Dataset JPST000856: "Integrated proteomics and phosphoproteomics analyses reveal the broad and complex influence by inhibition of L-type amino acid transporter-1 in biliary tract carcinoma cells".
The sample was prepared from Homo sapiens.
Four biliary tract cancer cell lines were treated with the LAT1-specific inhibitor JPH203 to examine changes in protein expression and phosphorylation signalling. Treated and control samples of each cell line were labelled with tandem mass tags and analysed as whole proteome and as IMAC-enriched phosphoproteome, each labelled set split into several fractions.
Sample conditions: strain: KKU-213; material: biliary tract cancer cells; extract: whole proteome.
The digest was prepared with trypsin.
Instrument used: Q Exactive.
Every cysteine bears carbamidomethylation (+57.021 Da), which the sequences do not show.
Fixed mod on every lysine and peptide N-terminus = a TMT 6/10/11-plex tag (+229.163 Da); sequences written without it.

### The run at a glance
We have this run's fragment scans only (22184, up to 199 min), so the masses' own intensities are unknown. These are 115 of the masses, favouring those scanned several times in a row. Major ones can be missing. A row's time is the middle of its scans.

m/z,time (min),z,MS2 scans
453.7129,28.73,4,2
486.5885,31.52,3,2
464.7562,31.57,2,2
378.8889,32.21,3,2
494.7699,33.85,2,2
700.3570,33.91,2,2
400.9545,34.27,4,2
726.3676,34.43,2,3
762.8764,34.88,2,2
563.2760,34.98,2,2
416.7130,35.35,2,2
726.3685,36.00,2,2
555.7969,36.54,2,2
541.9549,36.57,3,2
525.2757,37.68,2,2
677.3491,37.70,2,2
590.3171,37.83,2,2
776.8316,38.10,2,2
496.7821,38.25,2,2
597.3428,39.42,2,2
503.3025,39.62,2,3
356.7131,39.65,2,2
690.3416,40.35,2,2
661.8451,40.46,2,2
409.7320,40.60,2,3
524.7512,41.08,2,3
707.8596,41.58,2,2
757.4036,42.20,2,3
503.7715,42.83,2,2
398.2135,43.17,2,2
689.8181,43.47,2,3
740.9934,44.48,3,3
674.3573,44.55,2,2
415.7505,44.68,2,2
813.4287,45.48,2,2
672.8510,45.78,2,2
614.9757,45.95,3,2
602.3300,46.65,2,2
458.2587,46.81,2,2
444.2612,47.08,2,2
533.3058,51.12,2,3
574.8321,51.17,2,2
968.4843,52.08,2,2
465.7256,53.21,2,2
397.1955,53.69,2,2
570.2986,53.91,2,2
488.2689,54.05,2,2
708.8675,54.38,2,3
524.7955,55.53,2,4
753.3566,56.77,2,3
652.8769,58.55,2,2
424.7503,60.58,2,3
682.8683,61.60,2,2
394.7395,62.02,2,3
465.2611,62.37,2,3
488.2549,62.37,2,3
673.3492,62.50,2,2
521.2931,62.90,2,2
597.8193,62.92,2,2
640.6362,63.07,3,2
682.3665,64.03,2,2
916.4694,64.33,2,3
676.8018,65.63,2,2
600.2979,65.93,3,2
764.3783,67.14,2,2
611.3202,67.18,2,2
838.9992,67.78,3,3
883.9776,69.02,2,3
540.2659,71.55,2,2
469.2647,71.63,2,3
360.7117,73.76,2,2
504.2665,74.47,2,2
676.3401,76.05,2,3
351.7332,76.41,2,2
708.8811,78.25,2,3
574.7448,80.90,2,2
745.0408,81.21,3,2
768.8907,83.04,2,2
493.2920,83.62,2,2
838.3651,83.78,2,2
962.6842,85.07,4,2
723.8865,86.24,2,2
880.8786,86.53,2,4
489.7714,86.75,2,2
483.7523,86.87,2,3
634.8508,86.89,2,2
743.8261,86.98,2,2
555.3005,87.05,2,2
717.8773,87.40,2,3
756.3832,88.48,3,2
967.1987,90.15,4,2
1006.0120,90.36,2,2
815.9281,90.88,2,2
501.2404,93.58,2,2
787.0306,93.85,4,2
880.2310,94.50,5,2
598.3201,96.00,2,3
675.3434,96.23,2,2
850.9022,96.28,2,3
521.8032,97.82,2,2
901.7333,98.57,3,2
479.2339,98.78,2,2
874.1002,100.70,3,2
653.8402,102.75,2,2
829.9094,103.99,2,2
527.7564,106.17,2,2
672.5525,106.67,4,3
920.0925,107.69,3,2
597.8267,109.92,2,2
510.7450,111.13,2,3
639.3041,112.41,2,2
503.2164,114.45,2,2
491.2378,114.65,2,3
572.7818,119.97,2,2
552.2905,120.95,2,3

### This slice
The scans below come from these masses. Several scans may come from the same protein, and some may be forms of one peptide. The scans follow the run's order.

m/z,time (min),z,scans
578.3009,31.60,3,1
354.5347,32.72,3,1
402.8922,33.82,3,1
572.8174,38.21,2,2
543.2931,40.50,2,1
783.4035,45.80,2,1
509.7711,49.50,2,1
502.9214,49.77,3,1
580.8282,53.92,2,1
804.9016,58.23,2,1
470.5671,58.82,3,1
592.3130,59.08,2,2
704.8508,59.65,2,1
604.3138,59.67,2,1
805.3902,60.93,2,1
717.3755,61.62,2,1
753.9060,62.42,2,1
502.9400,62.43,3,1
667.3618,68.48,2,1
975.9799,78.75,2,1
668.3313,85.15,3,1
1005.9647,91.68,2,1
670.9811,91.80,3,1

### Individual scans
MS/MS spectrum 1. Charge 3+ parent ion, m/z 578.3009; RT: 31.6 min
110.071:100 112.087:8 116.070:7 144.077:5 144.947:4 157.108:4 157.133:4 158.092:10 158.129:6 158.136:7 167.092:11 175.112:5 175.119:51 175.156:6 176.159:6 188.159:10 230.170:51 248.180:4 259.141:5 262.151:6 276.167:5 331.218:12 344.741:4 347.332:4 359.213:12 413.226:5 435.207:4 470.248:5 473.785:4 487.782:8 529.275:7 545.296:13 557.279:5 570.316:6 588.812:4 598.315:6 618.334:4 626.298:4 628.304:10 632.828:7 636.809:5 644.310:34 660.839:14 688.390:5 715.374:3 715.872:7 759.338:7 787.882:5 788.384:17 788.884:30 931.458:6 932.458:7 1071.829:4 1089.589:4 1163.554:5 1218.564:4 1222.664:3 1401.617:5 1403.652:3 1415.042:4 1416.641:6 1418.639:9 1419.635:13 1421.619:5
Peak labels:
* 110.071 = H immonium
* 112.087 = R-NH3 immonium
* 157.108 = y1-H2O
* 158.092 = y1-NH3
* 175.119 = y1
* 230.170 = cleaved tag
* 259.141 = y2-NH3
* 276.167 = y2
* 331.218 = a1
* 359.213 = b1
* 413.226 = y3
* 470.248 = y4
* 487.782 = b4^2+
* 545.296 = b5^2+
* 557.279 = y5
* 588.812 = b6^2+
* 626.298 = y6-H2O
* 644.310 = y6
* 660.839 = b8^2+
* 759.338 = y7
* 1089.589 = b5
Best candidate: EKEEDSSGHTR (very high)
Source protein: DNA mismatch repair protein Msh6 (MSH6, P52701)

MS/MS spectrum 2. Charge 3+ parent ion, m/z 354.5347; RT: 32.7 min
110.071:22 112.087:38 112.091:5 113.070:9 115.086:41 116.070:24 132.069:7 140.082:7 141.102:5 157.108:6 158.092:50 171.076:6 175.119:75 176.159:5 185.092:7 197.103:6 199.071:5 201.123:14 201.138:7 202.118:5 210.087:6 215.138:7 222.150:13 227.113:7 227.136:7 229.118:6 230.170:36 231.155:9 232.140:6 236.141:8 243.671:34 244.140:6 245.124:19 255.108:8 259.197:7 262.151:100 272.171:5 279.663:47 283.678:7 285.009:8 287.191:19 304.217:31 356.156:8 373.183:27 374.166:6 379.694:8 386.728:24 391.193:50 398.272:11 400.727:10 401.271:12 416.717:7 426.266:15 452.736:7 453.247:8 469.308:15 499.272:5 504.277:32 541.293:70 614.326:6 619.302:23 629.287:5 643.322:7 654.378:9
Peak labels:
* 112.087 = R-NH3 immonium
* 157.108 = y1-H2O
* 158.092 = y1-NH3
* 175.119 = y1
* 201.123 = int. DL-CO
* 222.150 = b2^2+
* 229.118 = int. DL
* 230.170 = cleaved tag
* 244.140 = y2-H2O
* 245.124 = y2-NH3
* 259.197 = a1
* 262.151 = y2
* 279.663 = b3^2+
* 287.191 = b1
* 373.183 = y3-H2O
* 374.166 = y3-NH3
* 379.694 = y6-NH3^2+
* 391.193 = y3
* 400.727 = b5^2+
* 426.266 = b2-NH3
* 504.277 = y4
* 541.293 = b3-NH3
* 619.302 = y5
* 654.378 = b4-NH3
Best candidate: GRDLESR (very high)
Source protein: BRO1 domain-containing protein BROX (BROX, Q5VW32)

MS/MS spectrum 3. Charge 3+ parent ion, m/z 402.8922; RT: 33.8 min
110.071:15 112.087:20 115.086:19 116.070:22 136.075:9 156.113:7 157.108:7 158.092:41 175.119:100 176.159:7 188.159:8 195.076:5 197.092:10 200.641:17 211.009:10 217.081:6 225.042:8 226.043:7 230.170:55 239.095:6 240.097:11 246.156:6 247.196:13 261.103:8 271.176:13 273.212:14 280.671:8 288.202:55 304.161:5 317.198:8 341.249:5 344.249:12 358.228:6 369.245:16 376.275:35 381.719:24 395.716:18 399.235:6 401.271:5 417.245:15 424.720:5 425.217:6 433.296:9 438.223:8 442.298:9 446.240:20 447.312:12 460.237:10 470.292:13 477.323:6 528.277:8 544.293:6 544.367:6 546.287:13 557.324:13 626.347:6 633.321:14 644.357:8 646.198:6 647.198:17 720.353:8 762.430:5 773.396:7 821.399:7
Peak labels:
* 112.087 = R-NH3 immonium
* 157.108 = y1-H2O
* 158.092 = y1-NH3
* 175.119 = y1
* 230.170 = cleaved tag
* 271.176 = y2-NH3
* 288.202 = y2
* 395.716 = b5^2+
* 399.235 = y3-H2O
* 417.245 = y3
* 460.237 = b6^2+
* 470.292 = b2-NH3
* 528.277 = y4-H2O
* 546.287 = y4
* 557.324 = b3-NH3
* 633.321 = y5
* 644.357 = b4-NH3
* 720.353 = y6
* 773.396 = b5-NH3
* 821.399 = y7
Best candidate: RTSSEELR (very high)
Source protein: SLAIN motif-containing protein 2 (SLAIN2, Q9P270)

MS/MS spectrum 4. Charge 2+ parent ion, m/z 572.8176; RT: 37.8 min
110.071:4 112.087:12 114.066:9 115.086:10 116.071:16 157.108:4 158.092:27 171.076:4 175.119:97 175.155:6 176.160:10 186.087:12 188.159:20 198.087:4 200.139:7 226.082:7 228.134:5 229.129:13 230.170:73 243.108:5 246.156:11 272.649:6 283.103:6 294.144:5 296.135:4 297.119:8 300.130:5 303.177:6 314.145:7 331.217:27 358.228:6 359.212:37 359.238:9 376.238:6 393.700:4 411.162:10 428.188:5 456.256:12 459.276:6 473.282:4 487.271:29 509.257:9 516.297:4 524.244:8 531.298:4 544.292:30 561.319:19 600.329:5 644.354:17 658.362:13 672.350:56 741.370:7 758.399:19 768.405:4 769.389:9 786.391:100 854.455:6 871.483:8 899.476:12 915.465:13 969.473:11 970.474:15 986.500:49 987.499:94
Peak labels:
* 112.087 = R-NH3 immonium
* 157.108 = y1-H2O
* 158.092 = y1-NH3
* 175.119 = y1
* 186.087 = int. QG
* 200.139 = int. NL-CO
* 228.134 = int. NL
* 229.129 = y2-NH3
* 230.170 = cleaved tag
* 243.108 = int. QN
* 246.156 = y2
* 300.130 = int. GQN
* 314.145 = int. QGQ
* 331.217 = a1
* 359.212 = b1
* 359.238 = y3
* 428.188 = int. QGQN
* 456.256 = y4-NH3
* 459.276 = a2
* 473.282 = y4
* 487.271 = b2
* 516.297 = a3
* 544.292 = b3
* 644.354 = a4
* 658.362 = y6
* 672.350 = b4
* 758.399 = a5
* 769.389 = y7-NH3
* 786.391 = b5
* 871.483 = a6
* 899.476 = b6
Best candidate: EQGQNLAR (very high)
Source protein: Ras-related protein Rap-1A (RAP1A, P62834) (or a close relative)

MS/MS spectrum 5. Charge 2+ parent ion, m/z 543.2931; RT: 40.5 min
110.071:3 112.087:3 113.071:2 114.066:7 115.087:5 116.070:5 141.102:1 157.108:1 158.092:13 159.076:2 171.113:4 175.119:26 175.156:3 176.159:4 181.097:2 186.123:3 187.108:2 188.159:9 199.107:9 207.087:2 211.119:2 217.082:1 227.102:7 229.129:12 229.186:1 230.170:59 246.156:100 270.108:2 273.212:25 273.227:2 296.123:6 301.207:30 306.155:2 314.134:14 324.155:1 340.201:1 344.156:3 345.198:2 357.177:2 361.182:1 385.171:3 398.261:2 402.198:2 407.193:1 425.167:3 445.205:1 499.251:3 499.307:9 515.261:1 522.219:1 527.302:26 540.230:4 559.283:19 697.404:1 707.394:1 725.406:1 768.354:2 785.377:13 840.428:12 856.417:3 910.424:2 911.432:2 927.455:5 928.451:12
Peak labels:
* 112.087 = R-NH3 immonium
* 157.108 = y1-H2O
* 158.092 = y1-NH3
* 171.113 = int. PT-CO
* 175.119 = y1
* 181.097 = int. PT-H2O
* 199.107 = int. PT
* 217.082 = int. TD
* 227.102 = int. PE
* 229.129 = y2-NH3
* 230.170 = cleaved tag
* 246.156 = y2
* 273.212 = a1
* 296.123 = int. PTD-H2O
* 301.207 = b1
* 314.134 = int. PTD
* 324.155 = int. PEP
* 344.156 = y3-NH3
* 361.182 = y3
* 385.171 = int. PTDA
* 398.261 = b2
* 445.205 = y4-NH3
* 499.307 = a3
* 527.302 = b3
* 540.230 = int. PEPTD
* 559.283 = y5
* 697.404 = a5
* 707.394 = b5-H2O
* 725.406 = b5
* 768.354 = y7-NH3
* 785.377 = y7
* 840.428 = b6
Best candidate: APEPTDAR (very high)
Source protein: 17S U2 SnRNP complex component HTATSF1 (HTATSF1, O43719)

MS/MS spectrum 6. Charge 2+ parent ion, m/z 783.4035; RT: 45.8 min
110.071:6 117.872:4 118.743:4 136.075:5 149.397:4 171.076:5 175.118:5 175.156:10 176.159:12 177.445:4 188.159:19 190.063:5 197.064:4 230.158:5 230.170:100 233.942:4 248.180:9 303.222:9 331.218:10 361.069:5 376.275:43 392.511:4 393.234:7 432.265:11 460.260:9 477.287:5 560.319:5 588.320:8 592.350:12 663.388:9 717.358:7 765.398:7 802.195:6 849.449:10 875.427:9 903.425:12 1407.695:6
Peak labels:
* 230.170 = cleaved tag
* 303.222 = a1
* 331.218 = b1
* 376.275 = y1
* 432.265 = a2
* 460.260 = b2
* 560.319 = a3
* 588.320 = b3
* 592.350 = y3
* 663.388 = y4
* 717.358 = b4
* 849.449 = y6
* 875.427 = a6
* 903.425 = b6
Best candidate: TEQEGEASEK (very high)
Source protein: Zinc finger protein 62 homolog (ZFP62, Q8NB50)

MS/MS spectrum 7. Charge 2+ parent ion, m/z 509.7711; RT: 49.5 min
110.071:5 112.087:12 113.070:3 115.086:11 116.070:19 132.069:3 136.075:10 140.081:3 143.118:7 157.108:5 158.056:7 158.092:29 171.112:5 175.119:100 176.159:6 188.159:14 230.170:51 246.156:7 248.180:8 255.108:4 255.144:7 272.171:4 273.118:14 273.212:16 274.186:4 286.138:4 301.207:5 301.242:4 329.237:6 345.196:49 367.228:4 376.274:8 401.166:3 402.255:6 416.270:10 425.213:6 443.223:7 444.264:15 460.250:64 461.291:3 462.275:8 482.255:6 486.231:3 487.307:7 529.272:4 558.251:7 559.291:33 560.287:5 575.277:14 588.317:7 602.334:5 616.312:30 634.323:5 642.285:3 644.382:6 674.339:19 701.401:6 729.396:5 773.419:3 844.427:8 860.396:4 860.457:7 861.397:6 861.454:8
Peak labels:
* 112.087 = R-NH3 immonium
* 143.118 = int. GL-CO
* 157.108 = y1-H2O
* 158.092 = y1-NH3
* 171.112 = int. GL
* 175.119 = y1
* 230.170 = cleaved tag
* 273.118 = y2-NH3
* 286.138 = int. DGL
* 345.196 = b1
* 401.166 = int. DGLD
* 416.270 = a2
* 443.223 = y4-NH3
* 444.264 = b2
* 460.250 = y4
* 558.251 = y5-NH3
* 559.291 = b3
* 575.277 = y5
* 588.317 = a4
* 616.312 = b4
* 674.339 = y6
* 701.401 = a5
* 729.396 = b5
* 844.427 = b6
Best candidate: DVDGLDR (very high)
Source protein: Catenin alpha-1 (CTNNA1, P35221)

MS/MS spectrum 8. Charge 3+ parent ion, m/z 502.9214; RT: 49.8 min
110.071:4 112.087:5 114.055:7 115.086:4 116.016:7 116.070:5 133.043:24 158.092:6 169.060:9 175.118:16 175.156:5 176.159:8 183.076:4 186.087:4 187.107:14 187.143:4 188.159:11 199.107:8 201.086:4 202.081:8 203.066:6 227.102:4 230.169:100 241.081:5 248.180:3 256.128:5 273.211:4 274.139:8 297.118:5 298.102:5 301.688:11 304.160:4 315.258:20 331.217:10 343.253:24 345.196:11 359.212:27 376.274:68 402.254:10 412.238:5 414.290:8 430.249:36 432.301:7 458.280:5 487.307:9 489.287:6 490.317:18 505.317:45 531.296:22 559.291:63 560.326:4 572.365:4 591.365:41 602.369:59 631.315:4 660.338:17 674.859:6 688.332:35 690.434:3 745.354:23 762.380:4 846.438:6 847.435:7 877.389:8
Peak labels:
* 133.043 = C(cam) immonium
* 183.076 = int. AE-H2O
* 199.107 = int. PE-CO
* 201.086 = int. AE
* 227.102 = int. PE
* 230.169 = cleaved tag
* 301.688 = y3^2+
* 331.217 = a1
* 359.212 = b1
* 376.274 = y1
* 402.254 = a2
* 412.238 = b2-H2O
* 430.249 = b2
* 487.307 = y2-H2O
* 505.317 = y2
* 531.296 = a3
* 559.291 = b3
* 602.369 = y3
* 660.338 = a4
* 688.332 = b4
* 745.354 = b5
Best candidate: EAEEGCPEK (very high)
Source protein: 17S U2 SnRNP complex component HTATSF1 (HTATSF1, O43719)

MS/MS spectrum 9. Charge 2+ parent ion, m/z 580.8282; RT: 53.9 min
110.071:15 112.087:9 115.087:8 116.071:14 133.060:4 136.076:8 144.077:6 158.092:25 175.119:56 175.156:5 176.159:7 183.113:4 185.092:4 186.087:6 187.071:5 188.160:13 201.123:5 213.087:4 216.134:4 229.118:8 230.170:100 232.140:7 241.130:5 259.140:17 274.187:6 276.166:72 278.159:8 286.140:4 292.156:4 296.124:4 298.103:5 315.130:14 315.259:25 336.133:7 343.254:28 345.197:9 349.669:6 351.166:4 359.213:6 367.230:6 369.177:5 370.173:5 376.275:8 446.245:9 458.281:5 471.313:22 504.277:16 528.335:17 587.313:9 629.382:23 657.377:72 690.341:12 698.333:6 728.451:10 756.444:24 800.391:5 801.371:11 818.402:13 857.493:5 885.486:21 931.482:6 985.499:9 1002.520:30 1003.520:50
Peak labels:
* 112.087 = R-NH3 immonium
* 158.092 = y1-NH3
* 175.119 = y1
* 186.087 = int. QG
* 187.071 = int. GE
* 201.123 = int. EV-CO
* 229.118 = int. EV
* 230.170 = cleaved tag
* 259.140 = y2-NH3
* 276.166 = y2
* 286.140 = int. GEV
* 315.130 = int. QGE
* 315.259 = a1
* 343.254 = b1
* 471.313 = b2
* 504.277 = y4
* 528.335 = b3
* 629.382 = a4
* 657.377 = b4
* 690.341 = y6
* 728.451 = a5
* 756.444 = b5
* 800.391 = y7-H2O
* 801.371 = y7-NH3
* 818.402 = y7
* 857.493 = a6
* 885.486 = b6
Best candidate: IQGEVETR (very high)
Source protein: Nuclear envelope integral membrane protein 1 (NEMP1, O14524)

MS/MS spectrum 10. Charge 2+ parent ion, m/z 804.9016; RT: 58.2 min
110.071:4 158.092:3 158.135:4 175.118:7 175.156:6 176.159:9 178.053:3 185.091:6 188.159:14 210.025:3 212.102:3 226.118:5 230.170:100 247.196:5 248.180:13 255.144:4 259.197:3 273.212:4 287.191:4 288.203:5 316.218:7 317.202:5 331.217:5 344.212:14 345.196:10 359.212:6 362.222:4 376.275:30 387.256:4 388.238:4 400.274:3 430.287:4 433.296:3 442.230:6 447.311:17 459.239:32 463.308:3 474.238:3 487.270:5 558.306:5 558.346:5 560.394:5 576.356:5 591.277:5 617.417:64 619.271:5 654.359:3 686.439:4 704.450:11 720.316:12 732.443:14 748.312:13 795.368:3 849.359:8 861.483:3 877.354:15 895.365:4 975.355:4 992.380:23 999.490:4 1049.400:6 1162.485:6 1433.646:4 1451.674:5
Peak labels:
* 230.170 = cleaved tag
* 316.218 = a1
* 344.212 = b1
* 376.275 = y1
* 430.287 = y2-NH3
* 447.311 = y2
* 459.239 = b2
* 560.394 = y3
* 591.277 = a3
* 617.417 = y4
* 619.271 = b3
* 720.316 = a4
* 732.443 = y5
* 748.312 = b4
* 849.359 = a5
* 861.483 = y6
* 877.354 = b5
* 975.355 = b6-NH3
* 992.380 = b6
* 1049.400 = b7
* 1162.485 = b8
Best candidate: NDCEEN(deam)GLAK (very high)
Source protein: 17S U2 SnRNP complex component HTATSF1 (HTATSF1, O43719)

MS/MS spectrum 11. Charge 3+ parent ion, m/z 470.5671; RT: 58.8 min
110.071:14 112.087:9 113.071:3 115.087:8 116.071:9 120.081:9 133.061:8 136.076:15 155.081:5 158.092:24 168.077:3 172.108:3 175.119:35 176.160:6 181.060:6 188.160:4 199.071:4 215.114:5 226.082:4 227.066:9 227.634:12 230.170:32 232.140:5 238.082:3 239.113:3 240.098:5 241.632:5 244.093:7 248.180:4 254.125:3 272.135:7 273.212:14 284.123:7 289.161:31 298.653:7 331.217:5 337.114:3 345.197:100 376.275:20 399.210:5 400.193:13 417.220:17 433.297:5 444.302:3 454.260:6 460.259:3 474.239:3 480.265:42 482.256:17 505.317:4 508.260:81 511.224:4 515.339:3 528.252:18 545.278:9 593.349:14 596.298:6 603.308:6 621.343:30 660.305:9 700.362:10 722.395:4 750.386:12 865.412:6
Peak labels:
* 112.087 = R-NH3 immonium
* 136.076 = Y immonium
* 158.092 = y1-NH3
* 175.119 = y1
* 215.114 = y2-NH3
* 230.170 = cleaved tag
* 232.140 = y2
* 244.093 = int. DQ
* 272.135 = y3-NH3
* 289.161 = y3
* 345.197 = b1
* 399.210 = y4-H2O
* 400.193 = y4-NH3
* 417.220 = y4
* 480.265 = a2
* 508.260 = b2
* 528.252 = y5-NH3
* 545.278 = y5
* 593.349 = a3
* 621.343 = b3
* 660.305 = y6
* 722.395 = a4
* 750.386 = b4
* 865.412 = b5
Best candidate: DYLEDQQGGR (very high)
Source protein: Squalene synthase (FDFT1, P37268)

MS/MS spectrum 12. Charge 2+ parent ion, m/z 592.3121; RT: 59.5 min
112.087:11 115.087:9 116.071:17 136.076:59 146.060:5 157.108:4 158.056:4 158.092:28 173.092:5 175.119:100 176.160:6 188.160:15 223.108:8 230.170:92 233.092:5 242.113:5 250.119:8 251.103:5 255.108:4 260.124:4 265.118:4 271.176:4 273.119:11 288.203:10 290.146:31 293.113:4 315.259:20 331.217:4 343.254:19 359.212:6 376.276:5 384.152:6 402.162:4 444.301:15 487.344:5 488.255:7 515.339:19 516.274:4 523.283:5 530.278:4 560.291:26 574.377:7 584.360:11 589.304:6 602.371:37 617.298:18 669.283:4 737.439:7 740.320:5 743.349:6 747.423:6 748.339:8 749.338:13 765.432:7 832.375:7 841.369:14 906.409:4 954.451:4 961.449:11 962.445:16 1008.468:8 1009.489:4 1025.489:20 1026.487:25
Peak labels:
* 112.087 = R-NH3 immonium
* 136.076 = Y immonium
* 157.108 = y1-H2O
* 158.092 = y1-NH3
* 173.092 = int. TA
* 175.119 = y1
* 223.108 = int. SY-CO
* 230.170 = cleaved tag
* 233.092 = int. SY-H2O
* 242.113 = int. TAS-H2O
* 251.103 = int. SY
* 260.124 = int. TAS
* 265.118 = int. YE-CO
* 273.119 = y2-NH3
* 290.146 = y2
* 293.113 = int. YE
* 315.259 = a1
* 343.254 = b1
* 402.162 = y3-NH3
* 444.301 = b2
* 487.344 = a3
* 515.339 = b3
* 574.377 = a4
* 584.360 = b4-H2O
* 602.371 = b4
* 669.283 = y5
* 737.439 = a5
* 740.320 = y6
* 747.423 = b5-H2O
* 765.432 = b5
* 841.369 = y7
Best candidate: ITASYEDR (very high)
Source protein: Junctional adhesion molecule A (F11R, Q9Y624)

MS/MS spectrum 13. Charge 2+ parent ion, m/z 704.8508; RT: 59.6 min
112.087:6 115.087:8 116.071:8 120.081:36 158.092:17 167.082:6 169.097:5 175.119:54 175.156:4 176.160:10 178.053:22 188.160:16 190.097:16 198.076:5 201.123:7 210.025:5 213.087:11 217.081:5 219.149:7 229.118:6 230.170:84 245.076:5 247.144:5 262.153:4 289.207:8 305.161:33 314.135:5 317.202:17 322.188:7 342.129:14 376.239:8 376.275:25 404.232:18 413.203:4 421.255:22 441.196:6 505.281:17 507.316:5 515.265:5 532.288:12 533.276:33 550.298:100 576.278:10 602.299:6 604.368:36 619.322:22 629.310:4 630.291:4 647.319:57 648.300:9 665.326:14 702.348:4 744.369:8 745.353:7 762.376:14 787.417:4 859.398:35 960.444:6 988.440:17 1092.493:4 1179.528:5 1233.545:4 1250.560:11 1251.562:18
Peak labels:
* 112.087 = R-NH3 immonium
* 120.081 = F immonium
* 158.092 = y1-NH3
* 175.119 = y1
* 201.123 = int. EV-CO
* 213.087 = int. PN(deam)
* 217.081 = int. SE
* 219.149 = int. VF-CO
* 229.118 = int. EV
* 230.170 = cleaved tag
* 245.076 = int. N(deam)E
* 247.144 = int. VF
* 289.207 = a1
* 305.161 = y2-NH3
* 317.202 = b1
* 322.188 = y2
* 342.129 = int. PN(deam)E
* 376.239 = a2
* 404.232 = b2
* 421.255 = y3
* 441.196 = int. PN(deam)EV
* 505.281 = a3
* 515.265 = b3-H2O
* 532.288 = y4-H2O
* 533.276 = b3
* 550.298 = y4
* 619.322 = a4
* 629.310 = b4-H2O
* 630.291 = b4-NH3
* 647.319 = b4
* 648.300 = y5-NH3
* 665.326 = y5
* 744.369 = b5
* 745.353 = y6-NH3
* 762.376 = y6
* 859.398 = b6
* 960.444 = a7
* 988.440 = b7
* 1092.493 = y9
Best candidate: SSENPN(deam)EVFR (very high)
Source protein: Ubiquitin carboxyl-terminal hydrolase 5 (USP5, P45974)

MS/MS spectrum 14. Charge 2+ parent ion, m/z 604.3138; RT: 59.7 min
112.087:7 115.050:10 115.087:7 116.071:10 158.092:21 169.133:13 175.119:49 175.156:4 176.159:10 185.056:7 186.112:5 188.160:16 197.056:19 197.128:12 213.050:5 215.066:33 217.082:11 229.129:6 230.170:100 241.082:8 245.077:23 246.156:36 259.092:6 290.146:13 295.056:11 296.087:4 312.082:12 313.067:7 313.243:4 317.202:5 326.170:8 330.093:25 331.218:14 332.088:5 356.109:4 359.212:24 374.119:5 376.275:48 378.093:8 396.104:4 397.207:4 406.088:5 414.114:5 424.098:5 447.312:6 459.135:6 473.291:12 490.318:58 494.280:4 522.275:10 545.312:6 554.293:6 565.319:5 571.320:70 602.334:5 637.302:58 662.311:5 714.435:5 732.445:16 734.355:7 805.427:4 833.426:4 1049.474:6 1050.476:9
Peak labels:
* 112.087 = R-NH3 immonium
* 158.092 = y1-NH3
* 175.119 = y1
* 229.129 = y2-NH3
* 230.170 = cleaved tag
* 246.156 = y2
* 326.170 = int. PVE
* 331.218 = a1
* 359.212 = b1
* 397.207 = int. PVEA
* 494.280 = a2
* 522.275 = b2
* 554.293 = y5-NH3
* 571.320 = y5
* 637.302 = b3
* 734.355 = b4
* 805.427 = a5
* 833.426 = b5
Best candidate: EYDPVEAR (very high)
Source protein: Microtubule-associated protein RP/EB family member 2 (MAPRE2, Q15555)

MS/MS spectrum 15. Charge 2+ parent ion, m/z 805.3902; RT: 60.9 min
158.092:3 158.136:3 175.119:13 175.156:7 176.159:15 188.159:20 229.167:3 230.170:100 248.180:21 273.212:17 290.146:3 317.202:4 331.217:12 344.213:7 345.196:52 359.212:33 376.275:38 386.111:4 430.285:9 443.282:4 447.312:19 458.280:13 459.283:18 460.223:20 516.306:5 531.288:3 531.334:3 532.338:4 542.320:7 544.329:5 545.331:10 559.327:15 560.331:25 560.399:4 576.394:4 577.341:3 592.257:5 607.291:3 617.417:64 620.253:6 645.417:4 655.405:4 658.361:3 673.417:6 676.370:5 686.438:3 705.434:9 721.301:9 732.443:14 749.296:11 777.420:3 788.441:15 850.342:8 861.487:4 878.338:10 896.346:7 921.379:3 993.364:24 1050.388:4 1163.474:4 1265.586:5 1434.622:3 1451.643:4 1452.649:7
Relative to scan 10, the neutral mass is about 0.98 Da heavier. Shared peaks include that scan's y1, y2, y3, y4, y5 and y6. Shifted by that mass: scan 10's b1 to 345.196, b2 to 460.223, b3 to 620.253, b4 to 749.296, b5 to 878.338.
Peak labels:
* 230.170 = cleaved tag
* 317.202 = a1
* 345.196 = b1
* 376.275 = y1
* 430.285 = y2-NH3
* 447.312 = y2
* 460.223 = b2
* 560.399 = y3
* 592.257 = a3
* 617.417 = y4
* 620.253 = b3
* 721.301 = a4
* 732.443 = y5
* 749.296 = b4
* 850.342 = a5
* 861.487 = y6
* 878.338 = b5
* 993.364 = b6
* 1050.388 = b7
* 1163.474 = b8
* 1265.586 = y9
Best candidate: N(deam)DCEEN(deam)GLAK (very high)
Source protein: 17S U2 SnRNP complex component HTATSF1 (HTATSF1, O43719)

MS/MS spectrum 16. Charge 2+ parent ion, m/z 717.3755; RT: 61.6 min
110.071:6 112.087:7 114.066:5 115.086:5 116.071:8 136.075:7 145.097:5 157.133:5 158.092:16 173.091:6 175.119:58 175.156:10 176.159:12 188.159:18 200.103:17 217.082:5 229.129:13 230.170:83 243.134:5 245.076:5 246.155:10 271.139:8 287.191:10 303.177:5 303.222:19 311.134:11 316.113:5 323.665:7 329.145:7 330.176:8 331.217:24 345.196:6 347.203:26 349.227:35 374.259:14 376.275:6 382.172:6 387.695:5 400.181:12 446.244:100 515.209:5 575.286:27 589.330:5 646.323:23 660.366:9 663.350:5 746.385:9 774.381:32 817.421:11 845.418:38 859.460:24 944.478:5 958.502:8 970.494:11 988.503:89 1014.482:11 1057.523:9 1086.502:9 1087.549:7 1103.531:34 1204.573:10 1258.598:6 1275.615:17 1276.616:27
Peak labels:
* 112.087 = R-NH3 immonium
* 145.097 = int. TA-CO
* 158.092 = y1-NH3
* 173.091 = int. TA
* 175.119 = y1
* 200.103 = int. AQ
* 217.082 = int. N(deam)E-CO
* 229.129 = y2-NH3
* 230.170 = cleaved tag
* 243.134 = int. IE
* 245.076 = int. N(deam)E
* 246.155 = y2
* 271.139 = int. AQA
* 303.222 = a1
* 311.134 = int. EAQ-H2O
* 316.113 = int. N(deam)EA
* 329.145 = int. EAQ
* 330.176 = y3-NH3
* 331.217 = b1
* 347.203 = y3
* 400.181 = int. EAQA
* 446.244 = b2
* 575.286 = b3
* 589.330 = y5
* 646.323 = b4
* 660.366 = y6
* 746.385 = a5
* 774.381 = b5
* 817.421 = a6
* 845.418 = b6
* 859.460 = y8
* 958.502 = b7
* 970.494 = y9-H2O
* 988.503 = y9
* 1086.502 = y10-NH3
* 1087.549 = b8
* 1103.531 = y10
Best candidate: TN(deam)EAQAIETAR (very high)
Source protein: Ubiquitin-conjugating enzyme E2 N (UBE2N, P61088) (or a close relative)

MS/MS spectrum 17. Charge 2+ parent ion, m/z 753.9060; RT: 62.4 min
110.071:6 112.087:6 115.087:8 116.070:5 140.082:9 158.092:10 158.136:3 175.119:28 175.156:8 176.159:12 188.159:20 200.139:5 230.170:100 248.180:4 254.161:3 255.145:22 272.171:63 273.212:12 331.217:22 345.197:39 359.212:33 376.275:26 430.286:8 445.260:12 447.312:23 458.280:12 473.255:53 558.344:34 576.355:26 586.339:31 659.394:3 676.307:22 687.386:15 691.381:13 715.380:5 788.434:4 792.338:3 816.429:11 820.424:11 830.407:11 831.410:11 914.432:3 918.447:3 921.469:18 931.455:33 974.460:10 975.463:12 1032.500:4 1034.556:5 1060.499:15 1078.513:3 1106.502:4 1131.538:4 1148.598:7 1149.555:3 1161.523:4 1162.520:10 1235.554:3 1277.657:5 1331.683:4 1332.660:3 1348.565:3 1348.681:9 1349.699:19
Peak labels:
* 230.170 = cleaved tag
* 331.217 = a1
* 359.212 = b1
* 376.275 = y1
* 430.286 = y2-NH3
* 445.260 = a2
* 447.312 = y2
* 473.255 = b2
* 558.344 = a3
* 576.355 = y3
* 586.339 = b3
* 659.394 = a4
* 687.386 = b4
* 691.381 = y4
* 788.434 = a5
* 816.429 = b5
* 820.424 = y5
* 914.432 = b6-NH3
* 921.469 = y6
* 931.455 = b6
* 1032.500 = a7
* 1034.556 = y7
* 1060.499 = b7
* 1131.538 = b8
* 1148.598 = y8
Best candidate: ENITEDEAK (very high)
Source protein: BRO1 domain-containing protein BROX (BROX, Q5VW32)
Probably co-isolated: DIQEDSGMEPR/2 at m/z 753.36, with y1 175.119, y2 272.171, b2 458.280, y6 676.307, b4 715.380, b5 830.407, b7 974.460, y10 1161.523

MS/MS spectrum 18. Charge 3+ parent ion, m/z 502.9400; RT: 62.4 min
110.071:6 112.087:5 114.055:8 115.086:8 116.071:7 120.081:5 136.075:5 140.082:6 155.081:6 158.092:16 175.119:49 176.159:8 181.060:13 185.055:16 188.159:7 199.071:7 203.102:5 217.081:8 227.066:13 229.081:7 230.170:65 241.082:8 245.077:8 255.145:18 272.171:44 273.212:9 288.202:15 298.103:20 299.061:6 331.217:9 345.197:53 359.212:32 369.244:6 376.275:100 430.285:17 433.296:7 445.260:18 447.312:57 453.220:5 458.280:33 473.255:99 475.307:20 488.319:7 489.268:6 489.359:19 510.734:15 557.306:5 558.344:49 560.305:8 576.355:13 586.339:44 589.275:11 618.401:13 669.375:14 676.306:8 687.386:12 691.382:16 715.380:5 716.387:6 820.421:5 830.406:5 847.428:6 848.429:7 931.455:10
The same neutral mass as scan 17, in a different charge state and at about the same time. The peaks in common include scan 17's b3, b4, b6, y1, y2, y3, y4 and y5.
Peak labels:
* 217.081 = int. ED-CO
* 227.066 = int. ED-H2O
* 230.170 = cleaved tag
* 245.077 = int. ED
* 331.217 = a1
* 359.212 = b1
* 376.275 = y1
* 430.285 = y2-NH3
* 445.260 = a2
* 447.312 = y2
* 473.255 = b2
* 558.344 = a3
* 576.355 = y3
* 586.339 = b3
* 669.375 = b4-H2O
* 687.386 = b4
* 691.382 = y4
* 820.421 = y5
* 931.455 = b6
Best candidate: ENITEDEAK (very high)
Source protein: BRO1 domain-containing protein BROX (BROX, Q5VW32)
Probably co-isolated: DIQEDSGMEPR/3 at m/z 502.57, with y1 175.119, y2 272.171, b2 458.280, y5 589.275, y6 676.306, b4 715.380, b5 830.406

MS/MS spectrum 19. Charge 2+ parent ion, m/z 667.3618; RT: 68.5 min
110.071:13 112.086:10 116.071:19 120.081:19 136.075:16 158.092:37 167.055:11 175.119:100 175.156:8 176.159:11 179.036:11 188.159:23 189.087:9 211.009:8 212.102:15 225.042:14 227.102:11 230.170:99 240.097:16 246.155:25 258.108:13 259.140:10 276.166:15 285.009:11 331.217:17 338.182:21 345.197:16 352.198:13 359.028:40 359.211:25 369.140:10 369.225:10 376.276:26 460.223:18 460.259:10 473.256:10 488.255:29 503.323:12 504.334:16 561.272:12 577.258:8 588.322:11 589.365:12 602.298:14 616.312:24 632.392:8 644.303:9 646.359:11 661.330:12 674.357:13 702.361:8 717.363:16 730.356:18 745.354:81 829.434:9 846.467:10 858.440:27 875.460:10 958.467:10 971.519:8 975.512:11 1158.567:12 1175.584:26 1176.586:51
Peak labels:
* 112.086 = R-NH3 immonium
* 158.092 = y1-NH3
* 175.119 = y1
* 230.170 = cleaved tag
* 259.140 = y2-NH3
* 276.166 = y2
* 331.217 = a1
* 359.211 = b1
* 460.259 = a2
* 488.255 = b2
* 588.322 = a3
* 589.365 = y5
* 616.312 = b3
* 717.363 = a4
* 745.354 = b4
* 829.434 = y7-NH3
* 846.467 = y7
* 858.440 = b5
* 971.519 = b6
* 975.512 = y8
Best candidate: EEQEILSTR (very high)
Source protein: Histone acetyltransferase KAT6B (KAT6B, Q8WYB5)
Probably co-isolated: DDTIPPEYR/2 at m/z 667.84, with y2 338.182, b2 460.223, b3 561.272, y5 661.330, b4 674.357, y7 875.460

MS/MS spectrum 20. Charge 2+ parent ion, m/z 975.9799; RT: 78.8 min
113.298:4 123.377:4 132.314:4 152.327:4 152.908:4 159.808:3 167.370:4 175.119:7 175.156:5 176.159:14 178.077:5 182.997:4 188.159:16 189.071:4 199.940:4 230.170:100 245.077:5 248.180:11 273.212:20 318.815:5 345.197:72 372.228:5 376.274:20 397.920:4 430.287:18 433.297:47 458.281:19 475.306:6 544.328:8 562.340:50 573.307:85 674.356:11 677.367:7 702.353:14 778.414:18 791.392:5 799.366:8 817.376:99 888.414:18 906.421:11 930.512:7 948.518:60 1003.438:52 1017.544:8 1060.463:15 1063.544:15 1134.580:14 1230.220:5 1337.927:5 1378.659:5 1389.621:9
Peak labels:
* 230.170 = cleaved tag
* 245.077 = int. DE
* 345.197 = b1
* 376.274 = y1
* 430.287 = a2
* 433.297 = y2
* 458.281 = b2
* 544.328 = y3-H2O
* 562.340 = y3
* 573.307 = b3
* 674.356 = a4
* 677.367 = y4
* 702.353 = b4
* 778.414 = y5
* 799.366 = b5-H2O
* 817.376 = b5
* 888.414 = b6
* 930.512 = y7-H2O
* 948.518 = y7
* 1003.438 = b7
* 1060.463 = b8
* 1063.544 = y8
* 1134.580 = y9
* 1378.659 = y11
* 1389.621 = b11
Best candidate: DLDEDAN(deam)GITDEGK (very high)
Source protein: Deoxynucleotidyltransferase terminal-interacting protein 2 (DNTTIP2, Q5QJE6)

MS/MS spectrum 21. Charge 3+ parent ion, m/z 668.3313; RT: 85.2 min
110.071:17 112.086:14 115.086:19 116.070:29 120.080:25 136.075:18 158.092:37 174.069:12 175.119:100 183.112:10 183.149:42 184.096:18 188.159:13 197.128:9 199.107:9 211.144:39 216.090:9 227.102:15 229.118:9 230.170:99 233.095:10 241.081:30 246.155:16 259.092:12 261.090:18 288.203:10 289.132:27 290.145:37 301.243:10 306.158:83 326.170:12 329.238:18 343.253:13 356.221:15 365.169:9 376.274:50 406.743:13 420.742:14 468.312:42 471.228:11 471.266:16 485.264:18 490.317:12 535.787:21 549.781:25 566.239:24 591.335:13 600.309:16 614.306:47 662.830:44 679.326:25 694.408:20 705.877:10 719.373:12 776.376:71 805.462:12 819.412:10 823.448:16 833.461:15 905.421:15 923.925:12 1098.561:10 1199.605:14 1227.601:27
Peak labels:
* 112.086 = R-NH3 immonium
* 158.092 = y1-NH3
* 175.119 = y1
* 183.149 = int. PL-CO
* 199.107 = int. PE-CO
* 211.144 = int. PL
* 227.102 = int. PE
* 230.170 = cleaved tag
* 233.095 = int. ME-CO
* 241.081 = int. EE-H2O
* 259.092 = int. EE
* 261.090 = int. ME
* 289.132 = y2-NH3
* 301.243 = a1
* 306.158 = y2
* 329.238 = b1
* 356.221 = b4^2+
* 420.742 = b5^2+
* 468.312 = b2-NH3
* 471.228 = int. EPLM
* 485.264 = b6^2+
* 549.781 = b7^2+
* 566.239 = y4
* 614.306 = b8^2+
* 662.830 = b9^2+
* 679.326 = y5
* 694.408 = b4-NH3
* 719.373 = b10^2+
* 776.376 = y6
* 823.448 = b5-NH3
* 905.421 = y7
* 1098.561 = b7
* 1199.605 = a8
* 1227.601 = b8
Best candidate: VRPEEEEEPLMEMR (very high)
Source protein: GPI ethanolamine phosphate transferase 3, catalytic subunit (PIGO, Q8TEQ8)

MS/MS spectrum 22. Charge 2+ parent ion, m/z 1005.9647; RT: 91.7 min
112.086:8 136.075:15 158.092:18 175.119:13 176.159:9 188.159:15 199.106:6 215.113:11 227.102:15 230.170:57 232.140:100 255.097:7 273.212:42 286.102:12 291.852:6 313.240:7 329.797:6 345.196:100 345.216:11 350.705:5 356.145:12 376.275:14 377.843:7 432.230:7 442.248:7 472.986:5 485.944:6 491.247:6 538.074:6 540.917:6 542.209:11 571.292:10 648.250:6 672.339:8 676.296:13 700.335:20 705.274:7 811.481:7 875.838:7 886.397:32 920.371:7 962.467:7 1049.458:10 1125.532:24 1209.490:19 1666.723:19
Peak labels:
* 112.086 = R-NH3 immonium
* 136.075 = Y immonium
* 158.092 = y1-NH3
* 175.119 = y1
* 199.106 = int. PE-CO
* 215.113 = y2-NH3
* 227.102 = int. PE
* 230.170 = cleaved tag
* 232.140 = y2
* 345.196 = b1
* 356.145 = int. PEE
* 442.248 = b2
* 542.209 = int. PEEAD
* 571.292 = b3
* 672.339 = a4
* 700.335 = b4
* 705.274 = int. PEEADY
* 886.397 = b6
* 962.467 = y8
* 1049.458 = b7
* 1125.532 = y9
* 1209.490 = b8
* 1666.723 = y14
Best candidate: DPEEADYCIQTLDGR (very high)
Source protein: 17S U2 SnRNP complex component HTATSF1 (HTATSF1, O43719)

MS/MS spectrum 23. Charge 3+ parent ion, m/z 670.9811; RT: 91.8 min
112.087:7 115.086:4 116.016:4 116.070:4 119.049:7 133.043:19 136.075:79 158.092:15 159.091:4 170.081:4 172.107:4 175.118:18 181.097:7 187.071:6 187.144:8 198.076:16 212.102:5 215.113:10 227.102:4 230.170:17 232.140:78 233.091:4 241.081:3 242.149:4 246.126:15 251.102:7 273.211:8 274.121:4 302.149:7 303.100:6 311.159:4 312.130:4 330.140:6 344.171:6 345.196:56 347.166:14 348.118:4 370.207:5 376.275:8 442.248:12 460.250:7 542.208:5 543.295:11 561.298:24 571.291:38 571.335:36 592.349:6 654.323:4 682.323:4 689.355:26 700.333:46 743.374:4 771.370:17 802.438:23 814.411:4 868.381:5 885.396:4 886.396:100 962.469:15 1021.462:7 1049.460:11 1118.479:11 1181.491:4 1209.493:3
Same neutral mass as scan 22, at another charge and at about the same time. Shared peaks include scan 22's b3, b4, b6, b7, b8, y1, y2 and y8.
Peak labels:
* 112.087 = R-NH3 immonium
* 133.043 = C(cam) immonium
* 136.075 = Y immonium
* 158.092 = y1-NH3
* 175.118 = y1
* 187.071 = int. AD
* 215.113 = y2-NH3
* 227.102 = int. PE
* 230.170 = cleaved tag
* 232.140 = y2
* 242.149 = int. IQ
* 246.126 = int. CI-CO
* 274.121 = int. CI
* 330.140 = y3-NH3
* 345.196 = b1
* 347.166 = y3
* 442.248 = b2
* 460.250 = y4
* 542.208 = int. PEEAD
* 543.295 = a3
* 561.298 = y5
* 571.291 = b3
* 682.323 = b4-H2O
* 689.355 = y6
* 700.333 = b4
* 743.374 = a5
* 771.370 = b5
* 802.438 = y7
* 868.381 = b6-H2O
* 886.396 = b6
* 962.469 = y8
* 1021.462 = a7
* 1049.460 = b7
* 1181.491 = a8
* 1209.493 = b8
Best candidate: DPEEADYCIQTLDGR (very high)
Source protein: 17S U2 SnRNP complex component HTATSF1 (HTATSF1, O43719)

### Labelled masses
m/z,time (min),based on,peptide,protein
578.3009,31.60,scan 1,EKEEDSSGHTR,MSH6
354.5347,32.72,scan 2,GRDLESR,BROX
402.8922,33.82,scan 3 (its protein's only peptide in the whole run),RTSSEELR,SLAIN2 (rests on one peptide)
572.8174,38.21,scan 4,EQGQNLAR,RAP1A (or a close relative)
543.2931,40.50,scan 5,APEPTDAR,HTATSF1
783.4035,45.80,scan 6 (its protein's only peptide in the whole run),TEQEGEASEK,ZFP62 (rests on one peptide)
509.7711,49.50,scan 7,DVDGLDR,CTNNA1
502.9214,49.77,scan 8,EAEEGCPEK,HTATSF1
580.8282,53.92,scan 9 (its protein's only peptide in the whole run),IQGEVETR,NEMP1 (rests on one peptide)
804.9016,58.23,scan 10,NDCEEN(deam)GLAK,HTATSF1
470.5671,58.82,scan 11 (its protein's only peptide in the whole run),DYLEDQQGGR,FDFT1 (rests on one peptide)
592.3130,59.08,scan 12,ITASYEDR,F11R
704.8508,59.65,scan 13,SSENPN(deam)EVFR,USP5
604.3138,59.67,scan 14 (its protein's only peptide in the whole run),EYDPVEAR,MAPRE2 (rests on one peptide)
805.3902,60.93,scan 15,N(deam)DCEEN(deam)GLAK,HTATSF1
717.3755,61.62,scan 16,TN(deam)EAQAIETAR,UBE2N (or a close relative)
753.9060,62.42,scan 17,ENITEDEAK,BROX
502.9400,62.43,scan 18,ENITEDEAK,BROX
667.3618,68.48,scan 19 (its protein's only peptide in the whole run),EEQEILSTR,KAT6B (rests on one peptide)
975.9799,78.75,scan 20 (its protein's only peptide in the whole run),DLDEDAN(deam)GITDEGK,DNTTIP2 (rests on one peptide)
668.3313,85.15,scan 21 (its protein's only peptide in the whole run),VRPEEEEEPLMEMR,PIGO (rests on one peptide)
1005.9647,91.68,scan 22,DPEEADYCIQTLDGR,HTATSF1
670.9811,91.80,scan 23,DPEEADYCIQTLDGR,HTATSF1

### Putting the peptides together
- Scans 2, 17 and 18: 2 peptides of BRO1 domain-containing protein BROX (BROX, Q5VW32). These scans cover residues 133-141 and 172-178 of its 411 residues.
- Scans 5, 8, 10, 15, 22 and 23: 4 peptides of 17S U2 SnRNP complex component HTATSF1 (HTATSF1, O43719). These scans cover residues 105-112, 321-335, 457-465 and 510-519 of its 755 residues.